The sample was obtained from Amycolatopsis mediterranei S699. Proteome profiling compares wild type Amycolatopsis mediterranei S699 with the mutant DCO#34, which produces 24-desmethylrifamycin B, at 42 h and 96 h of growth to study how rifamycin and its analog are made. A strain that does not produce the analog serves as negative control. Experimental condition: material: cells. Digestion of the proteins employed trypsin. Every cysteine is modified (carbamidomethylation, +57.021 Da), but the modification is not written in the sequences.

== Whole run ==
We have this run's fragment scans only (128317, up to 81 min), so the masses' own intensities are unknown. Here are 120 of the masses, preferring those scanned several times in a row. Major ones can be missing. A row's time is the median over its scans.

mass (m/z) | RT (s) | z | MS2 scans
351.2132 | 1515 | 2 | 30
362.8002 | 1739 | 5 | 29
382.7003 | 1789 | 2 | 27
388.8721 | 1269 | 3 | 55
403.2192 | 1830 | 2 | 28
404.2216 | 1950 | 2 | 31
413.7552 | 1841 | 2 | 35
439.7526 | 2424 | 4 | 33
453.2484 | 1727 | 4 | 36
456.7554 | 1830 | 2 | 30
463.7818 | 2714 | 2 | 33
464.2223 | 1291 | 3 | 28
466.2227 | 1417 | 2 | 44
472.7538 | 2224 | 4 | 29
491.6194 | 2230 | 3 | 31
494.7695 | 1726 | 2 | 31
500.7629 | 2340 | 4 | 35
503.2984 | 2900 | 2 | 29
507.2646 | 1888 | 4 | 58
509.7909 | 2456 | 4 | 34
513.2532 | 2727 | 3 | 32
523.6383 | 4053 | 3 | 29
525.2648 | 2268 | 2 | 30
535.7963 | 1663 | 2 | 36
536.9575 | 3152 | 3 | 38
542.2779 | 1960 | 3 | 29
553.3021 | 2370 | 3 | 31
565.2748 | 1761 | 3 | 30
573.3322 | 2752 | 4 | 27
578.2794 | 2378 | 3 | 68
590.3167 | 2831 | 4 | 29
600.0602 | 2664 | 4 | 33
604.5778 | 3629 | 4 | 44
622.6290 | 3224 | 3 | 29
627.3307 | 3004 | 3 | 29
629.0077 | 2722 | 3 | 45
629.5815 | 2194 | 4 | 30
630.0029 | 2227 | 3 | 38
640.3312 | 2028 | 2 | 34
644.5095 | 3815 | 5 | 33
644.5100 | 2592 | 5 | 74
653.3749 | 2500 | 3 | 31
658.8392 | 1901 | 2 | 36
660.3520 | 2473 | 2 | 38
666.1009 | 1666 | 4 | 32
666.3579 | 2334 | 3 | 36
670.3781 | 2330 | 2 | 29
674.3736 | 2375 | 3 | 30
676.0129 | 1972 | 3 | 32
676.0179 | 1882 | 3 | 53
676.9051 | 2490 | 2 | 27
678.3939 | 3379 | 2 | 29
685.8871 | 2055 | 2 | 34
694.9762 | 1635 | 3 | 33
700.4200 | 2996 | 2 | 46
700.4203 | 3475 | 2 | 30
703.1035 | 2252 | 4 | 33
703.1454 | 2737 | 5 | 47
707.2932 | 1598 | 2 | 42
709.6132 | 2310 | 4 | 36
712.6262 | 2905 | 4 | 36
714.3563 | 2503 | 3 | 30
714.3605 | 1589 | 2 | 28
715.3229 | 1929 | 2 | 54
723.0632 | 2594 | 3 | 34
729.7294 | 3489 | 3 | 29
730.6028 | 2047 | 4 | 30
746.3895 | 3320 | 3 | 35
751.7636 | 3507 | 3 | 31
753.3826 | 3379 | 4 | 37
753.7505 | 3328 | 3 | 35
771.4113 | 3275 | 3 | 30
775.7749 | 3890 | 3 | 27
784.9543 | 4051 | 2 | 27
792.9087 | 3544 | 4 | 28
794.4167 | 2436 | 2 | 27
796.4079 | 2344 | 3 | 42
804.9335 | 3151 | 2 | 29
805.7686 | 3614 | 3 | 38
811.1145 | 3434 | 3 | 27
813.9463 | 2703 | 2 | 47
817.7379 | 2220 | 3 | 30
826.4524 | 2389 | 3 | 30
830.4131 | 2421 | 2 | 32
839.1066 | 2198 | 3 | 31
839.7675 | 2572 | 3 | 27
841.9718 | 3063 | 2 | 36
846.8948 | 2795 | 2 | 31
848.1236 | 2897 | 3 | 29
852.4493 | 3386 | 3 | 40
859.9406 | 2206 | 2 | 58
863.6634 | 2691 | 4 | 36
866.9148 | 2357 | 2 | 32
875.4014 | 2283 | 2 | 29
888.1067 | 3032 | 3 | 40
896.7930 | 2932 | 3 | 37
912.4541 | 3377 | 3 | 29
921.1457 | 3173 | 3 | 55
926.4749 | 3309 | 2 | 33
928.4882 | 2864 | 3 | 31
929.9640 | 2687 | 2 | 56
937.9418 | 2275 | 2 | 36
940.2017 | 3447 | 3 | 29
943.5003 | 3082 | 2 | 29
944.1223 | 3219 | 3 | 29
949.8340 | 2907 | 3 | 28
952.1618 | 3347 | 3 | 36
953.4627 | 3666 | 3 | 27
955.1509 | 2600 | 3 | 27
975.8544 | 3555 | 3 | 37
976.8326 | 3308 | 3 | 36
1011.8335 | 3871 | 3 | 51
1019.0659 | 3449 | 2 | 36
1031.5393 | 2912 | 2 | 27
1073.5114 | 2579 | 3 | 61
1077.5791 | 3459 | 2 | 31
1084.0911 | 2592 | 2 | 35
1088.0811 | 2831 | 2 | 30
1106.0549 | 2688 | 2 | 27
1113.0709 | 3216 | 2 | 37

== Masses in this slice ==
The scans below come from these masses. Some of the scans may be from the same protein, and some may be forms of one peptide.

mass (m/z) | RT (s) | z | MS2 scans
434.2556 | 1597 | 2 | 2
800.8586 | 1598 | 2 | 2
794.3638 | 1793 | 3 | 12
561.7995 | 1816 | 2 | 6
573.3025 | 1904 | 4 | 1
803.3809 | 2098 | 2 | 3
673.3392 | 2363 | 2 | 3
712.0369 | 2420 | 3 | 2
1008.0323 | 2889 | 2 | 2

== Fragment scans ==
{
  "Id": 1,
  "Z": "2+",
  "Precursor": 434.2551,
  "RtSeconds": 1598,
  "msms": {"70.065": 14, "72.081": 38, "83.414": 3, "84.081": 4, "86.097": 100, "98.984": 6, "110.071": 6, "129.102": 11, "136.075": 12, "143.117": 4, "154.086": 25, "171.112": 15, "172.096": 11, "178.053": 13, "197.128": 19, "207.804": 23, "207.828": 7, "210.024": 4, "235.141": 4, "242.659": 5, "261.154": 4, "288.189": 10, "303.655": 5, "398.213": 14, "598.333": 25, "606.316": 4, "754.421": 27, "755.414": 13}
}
Possible identities:
1) IGVSLHGGK, probability 99%
From: histidine kinase (RAM_12665, A0A9R0U7W1)
Fragment ions:
  72.081 imm V
  84.081 imm K-NH3
  86.097 imm L/I
  110.071 imm H
  129.102 y1-H2O
  143.117 a2
  171.112 b2
  261.154 y3
  398.213 y4
  598.333 y6
  754.421 y8

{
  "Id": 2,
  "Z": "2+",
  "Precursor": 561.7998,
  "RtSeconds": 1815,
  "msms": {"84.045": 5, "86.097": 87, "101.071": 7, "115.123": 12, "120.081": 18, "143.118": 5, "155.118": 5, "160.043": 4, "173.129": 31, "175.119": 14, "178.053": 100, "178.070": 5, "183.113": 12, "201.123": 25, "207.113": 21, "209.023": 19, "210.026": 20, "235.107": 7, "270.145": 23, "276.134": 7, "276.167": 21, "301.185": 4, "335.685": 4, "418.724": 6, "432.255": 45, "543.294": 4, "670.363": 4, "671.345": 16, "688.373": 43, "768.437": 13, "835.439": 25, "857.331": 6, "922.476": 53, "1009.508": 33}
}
Possible identities:
1) LSSFQQGVTR, probability 99%
From: histidine kinase (RAM_12665, A0A9R0U7W1)
Fragment ions:
  84.045 imm Q-NH3
  86.097 imm L/I
  101.071 imm Q
  120.081 imm F
  173.129 a2
  175.119 y1
  183.113 b2-H2O
  201.123 b2
  207.113 int SF-CO
  235.107 int SF
  270.145 b3-H2O
  276.134 int FQ
  276.167 y2
  335.685 y6-H2O 2+
  432.255 y4
  543.294 y5-NH3
  670.363 y6-H2O
  671.345 y6-NH3
  688.373 y6
  835.439 y7
  922.476 y8
  1009.508 y9

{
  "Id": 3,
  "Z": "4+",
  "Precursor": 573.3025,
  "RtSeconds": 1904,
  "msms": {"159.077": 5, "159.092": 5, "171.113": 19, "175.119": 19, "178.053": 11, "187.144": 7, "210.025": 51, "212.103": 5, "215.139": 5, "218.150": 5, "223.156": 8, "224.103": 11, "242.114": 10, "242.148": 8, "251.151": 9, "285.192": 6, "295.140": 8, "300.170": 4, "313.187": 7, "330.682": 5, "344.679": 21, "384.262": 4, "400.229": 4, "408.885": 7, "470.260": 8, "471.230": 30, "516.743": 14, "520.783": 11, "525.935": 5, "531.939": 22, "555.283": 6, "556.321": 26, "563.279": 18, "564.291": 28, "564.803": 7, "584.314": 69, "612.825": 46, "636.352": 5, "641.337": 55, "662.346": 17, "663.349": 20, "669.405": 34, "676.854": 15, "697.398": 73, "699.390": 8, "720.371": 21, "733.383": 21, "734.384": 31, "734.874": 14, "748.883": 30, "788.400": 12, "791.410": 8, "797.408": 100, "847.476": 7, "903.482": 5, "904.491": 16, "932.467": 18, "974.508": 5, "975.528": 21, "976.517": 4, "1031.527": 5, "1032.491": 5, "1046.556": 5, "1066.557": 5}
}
Possible identities:
1) RGEQLLPGSAGPSTGASAPRPQR, probability 90%
From: histidine kinase (RAM_12665, A0A9R0U7W1)
Fragment ions:
  159.077 int SA
  175.119 y1
  224.103 int PGS-H2O
  242.114 int PGS
  242.148 y6 3+
  400.229 y3
  408.885 y12 3+
  470.260 y9 2+
  471.230 b4
  520.783 y10 2+
  531.939 y17 3+
  556.321 a5
  584.314 b5
  612.825 y12 2+
  636.352 y5-NH3
  641.337 y13 2+
  663.349 b21 3+
  669.405 a6
  676.854 y14 2+
  697.398 b6
  720.371 y15 2+
  748.883 y16 2+
  788.400 y17-H2O 2+
  797.408 y17 2+
  974.508 y20 2+
  1066.557 b11
Apparently also in the isolation window: VAAGLAVSTAER/2 at m/z 572.82, with b2 171.113, y5 563.279, y6 662.346, y7 733.383, y9 903.482

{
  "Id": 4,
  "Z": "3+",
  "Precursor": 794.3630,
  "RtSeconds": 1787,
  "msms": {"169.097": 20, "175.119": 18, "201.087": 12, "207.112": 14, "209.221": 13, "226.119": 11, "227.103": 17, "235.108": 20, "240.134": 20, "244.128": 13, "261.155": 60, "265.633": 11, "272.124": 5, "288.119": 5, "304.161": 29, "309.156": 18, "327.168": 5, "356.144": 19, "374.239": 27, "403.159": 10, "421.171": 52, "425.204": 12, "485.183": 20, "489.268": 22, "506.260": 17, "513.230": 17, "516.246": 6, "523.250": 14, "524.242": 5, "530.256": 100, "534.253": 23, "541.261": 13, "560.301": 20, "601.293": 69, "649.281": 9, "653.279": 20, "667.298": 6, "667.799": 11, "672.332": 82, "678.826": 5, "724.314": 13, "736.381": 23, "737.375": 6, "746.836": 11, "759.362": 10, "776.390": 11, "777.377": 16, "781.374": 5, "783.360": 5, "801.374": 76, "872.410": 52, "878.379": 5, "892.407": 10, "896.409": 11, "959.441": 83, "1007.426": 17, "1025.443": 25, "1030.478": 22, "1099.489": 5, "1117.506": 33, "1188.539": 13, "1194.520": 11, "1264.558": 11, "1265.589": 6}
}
Possible identities:
1) EDKPAPEEEPAASASAEAAPEER, probability 99%
From: histidine kinase (RAM_12665, A0A9R0U7W1)
Fragment ions:
  169.097 int PA
  175.119 y1
  201.087 int AE
  227.103 b4-NH3 2+
  240.134 int PAA
  244.128 int DK
  265.633 y4 2+
  272.124 int AEA
  288.119 int SAE
  304.161 y2
  327.168 int PAAS
  356.144 b3-NH3
  513.230 b9 2+
  523.250 b5-H2O
  530.256 y4
  541.261 b5
  601.293 y5
  653.279 int PAPEEE
  667.298 b13-H2O 2+
  672.332 y6
  678.826 y14 2+
  783.360 y7-H2O
  801.374 y7
  872.410 y8
  878.379 b8-H2O
  959.441 y9
  1007.426 b9-H2O
  1025.443 b9
  1030.478 y10
  1099.489 y11-H2O
  1117.506 y11
  1188.539 y12
  1264.558 b12

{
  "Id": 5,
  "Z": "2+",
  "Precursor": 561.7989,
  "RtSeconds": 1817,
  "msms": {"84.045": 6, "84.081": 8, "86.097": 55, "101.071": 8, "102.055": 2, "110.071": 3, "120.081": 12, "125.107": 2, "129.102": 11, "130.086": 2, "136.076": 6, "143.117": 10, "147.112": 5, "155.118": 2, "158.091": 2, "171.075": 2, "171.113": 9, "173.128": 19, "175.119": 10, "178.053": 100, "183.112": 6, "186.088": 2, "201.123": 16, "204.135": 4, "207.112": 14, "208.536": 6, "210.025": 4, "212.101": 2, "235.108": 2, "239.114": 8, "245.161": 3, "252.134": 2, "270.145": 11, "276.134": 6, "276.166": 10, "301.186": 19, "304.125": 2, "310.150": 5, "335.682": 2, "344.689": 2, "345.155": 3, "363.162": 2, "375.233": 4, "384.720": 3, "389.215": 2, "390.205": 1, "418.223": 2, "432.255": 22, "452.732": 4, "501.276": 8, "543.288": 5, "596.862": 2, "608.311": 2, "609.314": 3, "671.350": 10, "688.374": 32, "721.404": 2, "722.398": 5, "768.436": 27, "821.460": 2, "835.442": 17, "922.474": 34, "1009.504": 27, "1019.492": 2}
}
Same precursor as scan 2 and at about the same time. The peaks in common include scan 2's b2, y1, y2, y4, y6, y7, y8 and y9.
Possible identities:
1) LSSFQQGVTR, probability 99%
From: histidine kinase (RAM_12665, A0A9R0U7W1)
Fragment ions:
  84.045 imm Q-NH3
  86.097 imm L/I
  101.071 imm Q
  120.081 imm F
  158.091 y1-NH3
  173.128 a2
  175.119 y1
  183.112 b2-H2O
  186.088 int QG
  201.123 b2
  207.112 int SF-CO
  235.108 int SF
  270.145 b3-H2O
  276.134 int FQ
  276.166 y2
  335.682 y6-H2O 2+
  344.689 y6 2+
  375.233 y3
  418.223 y7 2+
  432.255 y4
  452.732 y8-H2O 2+
  543.288 y5-NH3
  671.350 y6-NH3
  688.374 y6
  835.442 y7
  922.474 y8
  1009.504 y9

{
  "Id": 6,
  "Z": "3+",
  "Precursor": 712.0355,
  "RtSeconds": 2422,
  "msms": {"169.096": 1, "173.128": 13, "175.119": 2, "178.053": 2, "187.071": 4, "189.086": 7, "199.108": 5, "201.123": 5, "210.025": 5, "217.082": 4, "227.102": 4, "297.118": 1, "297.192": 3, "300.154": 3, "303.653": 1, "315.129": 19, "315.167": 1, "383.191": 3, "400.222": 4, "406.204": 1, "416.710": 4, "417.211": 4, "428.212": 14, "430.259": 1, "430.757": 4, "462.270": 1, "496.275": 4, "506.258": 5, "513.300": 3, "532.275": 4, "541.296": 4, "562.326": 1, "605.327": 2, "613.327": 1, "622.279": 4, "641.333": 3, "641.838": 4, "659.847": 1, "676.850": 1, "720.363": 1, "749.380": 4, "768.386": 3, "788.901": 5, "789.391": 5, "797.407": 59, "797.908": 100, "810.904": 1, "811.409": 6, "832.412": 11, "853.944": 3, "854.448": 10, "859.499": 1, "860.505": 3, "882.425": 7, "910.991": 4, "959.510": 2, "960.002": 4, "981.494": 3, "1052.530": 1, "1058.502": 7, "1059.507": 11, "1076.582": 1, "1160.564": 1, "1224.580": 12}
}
Against scan 3, this peptide measures about 156.10 Da lighter. Recurring here: scan 3's y1, y13 2+, y14 2+, y15 2+ and y17 2+. Moved by the same mass: scan 3's b4 to 315.129 (b3 here), b5 to 428.212 (b4 here), b6 to 541.296 (b5 here).
Possible identities:
1) GEQLLPGSAGPSTGASAPRPQR, probability 90%
From: histidine kinase (RAM_12665, A0A9R0U7W1)
Fragment ions:
  175.119 y1
  187.071 b2
  297.118 b3-H2O
  315.129 b3
  428.212 b4
  513.300 a5
  541.296 b5
  641.333 y13 2+
  641.838 y13 2+ isotope
  676.850 y14 2+
  720.363 y15 2+
  788.901 y17-NH3 2+
  797.407 y17 2+
  797.908 y17 2+ isotope
  853.944 y18 2+
Apparently also in the isolation window: TVGDAVNYVSANSK/2 at m/z 712.85, with b2 201.123, y5 506.258, y6 605.327, y7 768.386, y8 882.425, y9 981.494, y10 1052.530, y12 1224.580

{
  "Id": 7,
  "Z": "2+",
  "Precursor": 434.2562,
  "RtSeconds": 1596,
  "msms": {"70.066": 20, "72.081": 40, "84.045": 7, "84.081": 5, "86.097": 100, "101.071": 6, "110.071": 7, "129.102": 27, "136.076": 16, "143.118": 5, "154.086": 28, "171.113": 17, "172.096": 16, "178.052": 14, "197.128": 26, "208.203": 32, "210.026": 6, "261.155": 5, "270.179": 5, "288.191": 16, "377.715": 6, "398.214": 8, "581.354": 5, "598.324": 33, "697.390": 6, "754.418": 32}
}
Same precursor as scan 1 and at about the same time. Shared peaks include scan 1's b2, y3, y4, y6 and y8.
Possible identities:
1) IGVSLHGGK, probability 99%
From: histidine kinase (RAM_12665, A0A9R0U7W1)
Fragment ions:
  72.081 imm V
  84.081 imm K-NH3
  86.097 imm L/I
  110.071 imm H
  129.102 y1-H2O
  143.118 a2
  171.113 b2
  261.155 y3
  270.179 b3
  377.715 y8 2+
  398.214 y4
  598.324 y6
  697.390 y7
  754.418 y8

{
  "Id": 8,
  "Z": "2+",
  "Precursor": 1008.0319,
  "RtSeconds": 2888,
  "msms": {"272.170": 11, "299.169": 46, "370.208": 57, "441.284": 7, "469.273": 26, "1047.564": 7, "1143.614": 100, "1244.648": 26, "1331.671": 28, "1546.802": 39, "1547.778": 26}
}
Possible identities:
1) AVQAVSQSTPPTFTSAGLPR, probability 90%
From: histidine kinase (RAM_12665, A0A9R0U7W1)
Fragment ions:
  272.170 y2
  299.169 b3
  370.208 b4
  469.273 b5
  1143.614 y11
  1244.648 y12
  1331.671 y13
  1546.802 y15

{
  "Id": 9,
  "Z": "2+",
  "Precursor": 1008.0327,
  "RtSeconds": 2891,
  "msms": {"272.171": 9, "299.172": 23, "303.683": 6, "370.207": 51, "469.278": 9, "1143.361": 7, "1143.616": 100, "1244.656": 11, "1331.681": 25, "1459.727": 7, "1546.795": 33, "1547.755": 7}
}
The same precursor as scan 8 and at about the same time. Shared peaks include that scan's b3, b4, b5, y2, y11, y12, y13 and y15.
Possible identities:
1) AVQAVSQSTPPTFTSAGLPR, probability 90%
From: histidine kinase (RAM_12665, A0A9R0U7W1)
Fragment ions:
  272.171 y2
  299.172 b3
  370.207 b4
  469.278 b5
  1143.616 y11
  1244.656 y12
  1331.681 y13
  1459.727 y14
  1546.795 y15

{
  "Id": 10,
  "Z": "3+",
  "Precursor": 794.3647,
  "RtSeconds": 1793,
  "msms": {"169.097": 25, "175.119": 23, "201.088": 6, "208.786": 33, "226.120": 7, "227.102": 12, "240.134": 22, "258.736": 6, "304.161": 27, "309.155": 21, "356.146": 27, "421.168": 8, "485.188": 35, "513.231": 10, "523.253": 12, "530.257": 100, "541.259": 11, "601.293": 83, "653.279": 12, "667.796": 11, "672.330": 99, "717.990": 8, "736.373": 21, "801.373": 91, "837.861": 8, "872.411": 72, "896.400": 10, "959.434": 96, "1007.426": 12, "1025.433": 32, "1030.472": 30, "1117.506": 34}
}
Same precursor as scan 4 and at about the same time. Shared peaks include that scan's y4, y5, y6, y7, y8, y9, y10 and y11.
Possible identities:
1) EDKPAPEEEPAASASAEAAPEER, probability 99%
From: histidine kinase (RAM_12665, A0A9R0U7W1)
Fragment ions:
  169.097 int PA
  175.119 y1
  201.088 int AE
  227.102 b4-NH3 2+
  240.134 int PAA
  304.161 y2
  356.146 b3-NH3
  485.188 int PEEE
  513.231 b9 2+
  523.253 b5-H2O
  530.257 y4
  541.259 b5
  601.293 y5
  653.279 int PAPEEE
  667.796 b13-NH3 2+
  672.330 y6
  801.373 y7
  872.411 y8
  896.400 b8
  959.434 y9
  1007.426 b9-H2O
  1025.433 b9
  1030.472 y10
  1117.506 y11

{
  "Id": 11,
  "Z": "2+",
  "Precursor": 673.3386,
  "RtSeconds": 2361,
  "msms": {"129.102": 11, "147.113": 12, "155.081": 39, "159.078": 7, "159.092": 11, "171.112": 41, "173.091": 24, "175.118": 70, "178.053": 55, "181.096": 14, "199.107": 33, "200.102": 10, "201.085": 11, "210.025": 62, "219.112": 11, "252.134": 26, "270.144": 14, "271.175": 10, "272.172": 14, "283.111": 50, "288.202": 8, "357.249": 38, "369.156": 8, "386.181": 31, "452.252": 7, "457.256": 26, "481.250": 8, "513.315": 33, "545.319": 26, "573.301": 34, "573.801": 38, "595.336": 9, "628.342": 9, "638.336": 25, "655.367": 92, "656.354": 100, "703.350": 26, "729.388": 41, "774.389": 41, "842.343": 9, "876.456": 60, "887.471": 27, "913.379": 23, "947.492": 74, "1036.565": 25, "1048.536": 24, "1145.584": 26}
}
Possible identities:
1) AEPTAFTDAGLPR, probability 99%
From: histidine kinase (RAM_12665, A0A9R0U7W1)
Fragment ions:
  173.091 a2
  175.118 y1
  201.085 b2
  270.144 a3
  272.172 y2
  513.315 y5
  573.301 y11 2+
  573.801 y11 2+ isotope
  628.342 y6
  729.388 y7
  876.456 y8
  947.492 y9
  1048.536 y10
  1145.584 y11

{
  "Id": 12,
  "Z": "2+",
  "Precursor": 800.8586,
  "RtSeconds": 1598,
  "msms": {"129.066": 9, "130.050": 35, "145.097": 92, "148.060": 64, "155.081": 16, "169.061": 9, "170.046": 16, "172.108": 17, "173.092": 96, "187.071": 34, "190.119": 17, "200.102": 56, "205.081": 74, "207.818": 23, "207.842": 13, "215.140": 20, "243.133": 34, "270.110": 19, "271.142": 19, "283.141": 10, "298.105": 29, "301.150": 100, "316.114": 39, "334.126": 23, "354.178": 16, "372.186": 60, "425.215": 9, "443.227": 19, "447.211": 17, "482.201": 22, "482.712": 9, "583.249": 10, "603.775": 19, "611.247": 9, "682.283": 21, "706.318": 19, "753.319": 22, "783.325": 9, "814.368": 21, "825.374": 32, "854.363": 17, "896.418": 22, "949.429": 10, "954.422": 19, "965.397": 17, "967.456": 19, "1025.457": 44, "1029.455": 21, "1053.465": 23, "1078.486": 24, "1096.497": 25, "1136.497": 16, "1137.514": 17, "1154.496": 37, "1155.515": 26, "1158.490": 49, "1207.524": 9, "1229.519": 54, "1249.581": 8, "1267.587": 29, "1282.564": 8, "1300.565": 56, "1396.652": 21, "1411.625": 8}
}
Possible identities:
1) TAQAAETNHETLEGE, probability 99%
From: histidine kinase (RAM_12665, A0A9R0U7W1)
Fragment ions:
  130.050 y1-H2O
  145.097 a2
  148.060 y1
  155.081 b2-H2O
  172.108 int AQ-CO
  173.092 b2
  187.071 y2-H2O
  200.102 int AQ
  205.081 y2
  215.140 int TL
  243.133 int LE
  271.142 int AQA
  283.141 b3-H2O
  301.150 b3
  316.114 y3-H2O
  334.126 y3
  354.178 b4-H2O
  372.186 b4
  425.215 b5-H2O
  443.227 b5
  447.211 y4
  482.201 int ETNH
  814.368 y7
  1029.455 y9
  1053.465 b10
  1136.497 b11-H2O
  1154.496 b11
  1158.490 y10
  1229.519 y11
  1249.581 b12-H2O
  1267.587 b12
  1282.564 y12-H2O
  1300.565 y12
  1396.652 b13
  1411.625 y13-NH3

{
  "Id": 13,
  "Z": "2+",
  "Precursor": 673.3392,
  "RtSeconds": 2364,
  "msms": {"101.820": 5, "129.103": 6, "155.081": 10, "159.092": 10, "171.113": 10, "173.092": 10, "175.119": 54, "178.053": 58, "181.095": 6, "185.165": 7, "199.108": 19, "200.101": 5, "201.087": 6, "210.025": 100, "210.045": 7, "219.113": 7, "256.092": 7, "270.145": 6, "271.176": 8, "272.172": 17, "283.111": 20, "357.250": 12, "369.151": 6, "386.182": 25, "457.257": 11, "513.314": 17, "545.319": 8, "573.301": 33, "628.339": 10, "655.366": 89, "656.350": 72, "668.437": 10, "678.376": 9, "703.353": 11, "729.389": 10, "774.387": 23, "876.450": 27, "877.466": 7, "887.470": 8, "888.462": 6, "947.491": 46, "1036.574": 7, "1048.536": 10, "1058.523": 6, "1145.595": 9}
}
Same precursor as scan 11 and at about the same time. Recurring here: scan 11's y5, y6, y7, y8, y9, y10, y11 and y11 2+.
Possible identities:
1) AEPTAFTDAGLPR, probability 99%
From: histidine kinase (RAM_12665, A0A9R0U7W1)
Fragment ions:
  173.092 a2
  175.119 y1
  201.087 b2
  270.145 a3
  272.172 y2
  513.314 y5
  573.301 y11 2+
  628.339 y6
  729.389 y7
  876.450 y8
  947.491 y9
  1048.536 y10
  1145.595 y11

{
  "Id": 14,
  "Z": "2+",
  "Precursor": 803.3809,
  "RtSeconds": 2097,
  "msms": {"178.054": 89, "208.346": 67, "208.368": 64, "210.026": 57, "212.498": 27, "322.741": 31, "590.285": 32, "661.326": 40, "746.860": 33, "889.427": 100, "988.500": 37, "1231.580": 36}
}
Possible identities:
1) GIGM[+15.9949]NEVEVAEANTR, probability 90%
From: histidine kinase (RAM_12665, A0A9R0U7W1)
Fragment ions:
  590.285 y5
  661.326 y6
  889.427 y8
  988.500 y9
  1231.580 y11

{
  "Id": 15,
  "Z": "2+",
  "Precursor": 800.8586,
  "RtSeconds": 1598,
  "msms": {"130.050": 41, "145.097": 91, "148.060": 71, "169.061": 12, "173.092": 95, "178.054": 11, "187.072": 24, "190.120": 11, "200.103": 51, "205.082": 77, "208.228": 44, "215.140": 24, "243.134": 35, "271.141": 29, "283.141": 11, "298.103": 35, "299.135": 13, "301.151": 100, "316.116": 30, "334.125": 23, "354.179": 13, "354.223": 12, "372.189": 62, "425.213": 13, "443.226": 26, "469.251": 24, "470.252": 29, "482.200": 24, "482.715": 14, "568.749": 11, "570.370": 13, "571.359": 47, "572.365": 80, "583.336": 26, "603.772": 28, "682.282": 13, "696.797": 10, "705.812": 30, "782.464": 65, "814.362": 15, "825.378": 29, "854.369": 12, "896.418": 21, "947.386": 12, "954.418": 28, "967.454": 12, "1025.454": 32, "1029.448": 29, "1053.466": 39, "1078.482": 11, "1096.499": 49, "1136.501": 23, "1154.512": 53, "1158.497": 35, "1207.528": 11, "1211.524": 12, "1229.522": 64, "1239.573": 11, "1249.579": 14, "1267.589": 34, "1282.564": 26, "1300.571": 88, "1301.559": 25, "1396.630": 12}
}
The same precursor as scan 12 and at about the same time. The peaks in common include scan 12's y1, y2, y3, y7, y9, y10, y11 and y12.
Possible identities:
1) TAQAAETNHETLEGE, probability 99%
From: histidine kinase (RAM_12665, A0A9R0U7W1)
Fragment ions:
  130.050 y1-H2O
  145.097 a2
  148.060 y1
  173.092 b2
  187.072 y2-H2O
  200.103 int AQ
  205.082 y2
  215.140 int TL
  243.134 int LE
  271.141 int AQA
  283.141 b3-H2O
  301.151 b3
  316.116 y3-H2O
  334.125 y3
  354.179 b4-H2O
  372.189 b4
  425.213 b5-H2O
  443.226 b5
  482.200 int ETNH
  568.749 b11-H2O 2+
  705.812 y13-H2O 2+
  814.362 y7
  1029.448 y9
  1053.466 b10
  1136.501 b11-H2O
  1154.512 b11
  1158.497 y10
  1211.524 y11-H2O
  1229.522 y11
  1249.579 b12-H2O
  1267.589 b12
  1282.564 y12-H2O
  1300.571 y12
  1396.630 b13

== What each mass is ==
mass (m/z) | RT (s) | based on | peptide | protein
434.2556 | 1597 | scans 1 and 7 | IGVSLHGGK | histidine kinase (A0A9R0U7W1)
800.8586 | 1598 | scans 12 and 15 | TAQAAETNHETLEGE | histidine kinase (A0A9R0U7W1)
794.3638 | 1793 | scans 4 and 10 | EDKPAPEEEPAASASAEAAPEER | histidine kinase (A0A9R0U7W1)
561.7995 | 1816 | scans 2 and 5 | LSSFQQGVTR | histidine kinase (A0A9R0U7W1)
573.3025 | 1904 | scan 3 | RGEQLLPGSAGPSTGASAPRPQR | histidine kinase (A0A9R0U7W1)
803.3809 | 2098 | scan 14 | GIGM[+15.9949]NEVEVAEANTR | histidine kinase (A0A9R0U7W1)
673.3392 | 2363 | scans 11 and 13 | AEPTAFTDAGLPR | histidine kinase (A0A9R0U7W1)
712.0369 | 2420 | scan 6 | GEQLLPGSAGPSTGASAPRPQR | histidine kinase (A0A9R0U7W1)
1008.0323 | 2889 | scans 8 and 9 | AVQAVSQSTPPTFTSAGLPR | histidine kinase (A0A9R0U7W1)

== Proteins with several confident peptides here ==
- Scans 1, 2, 3, 4, 5, 6, 7, 8, 9, 10, 11, 12, 13, 14 and 15: 9 peptides of histidine kinase (RAM_12665, A0A9R0U7W1). These scans cover residues 566-580, 609-617, 802-824, 844-856, 898-907, 1248-1267, 1270-1292 and 1315-1329 of its 1329 residues.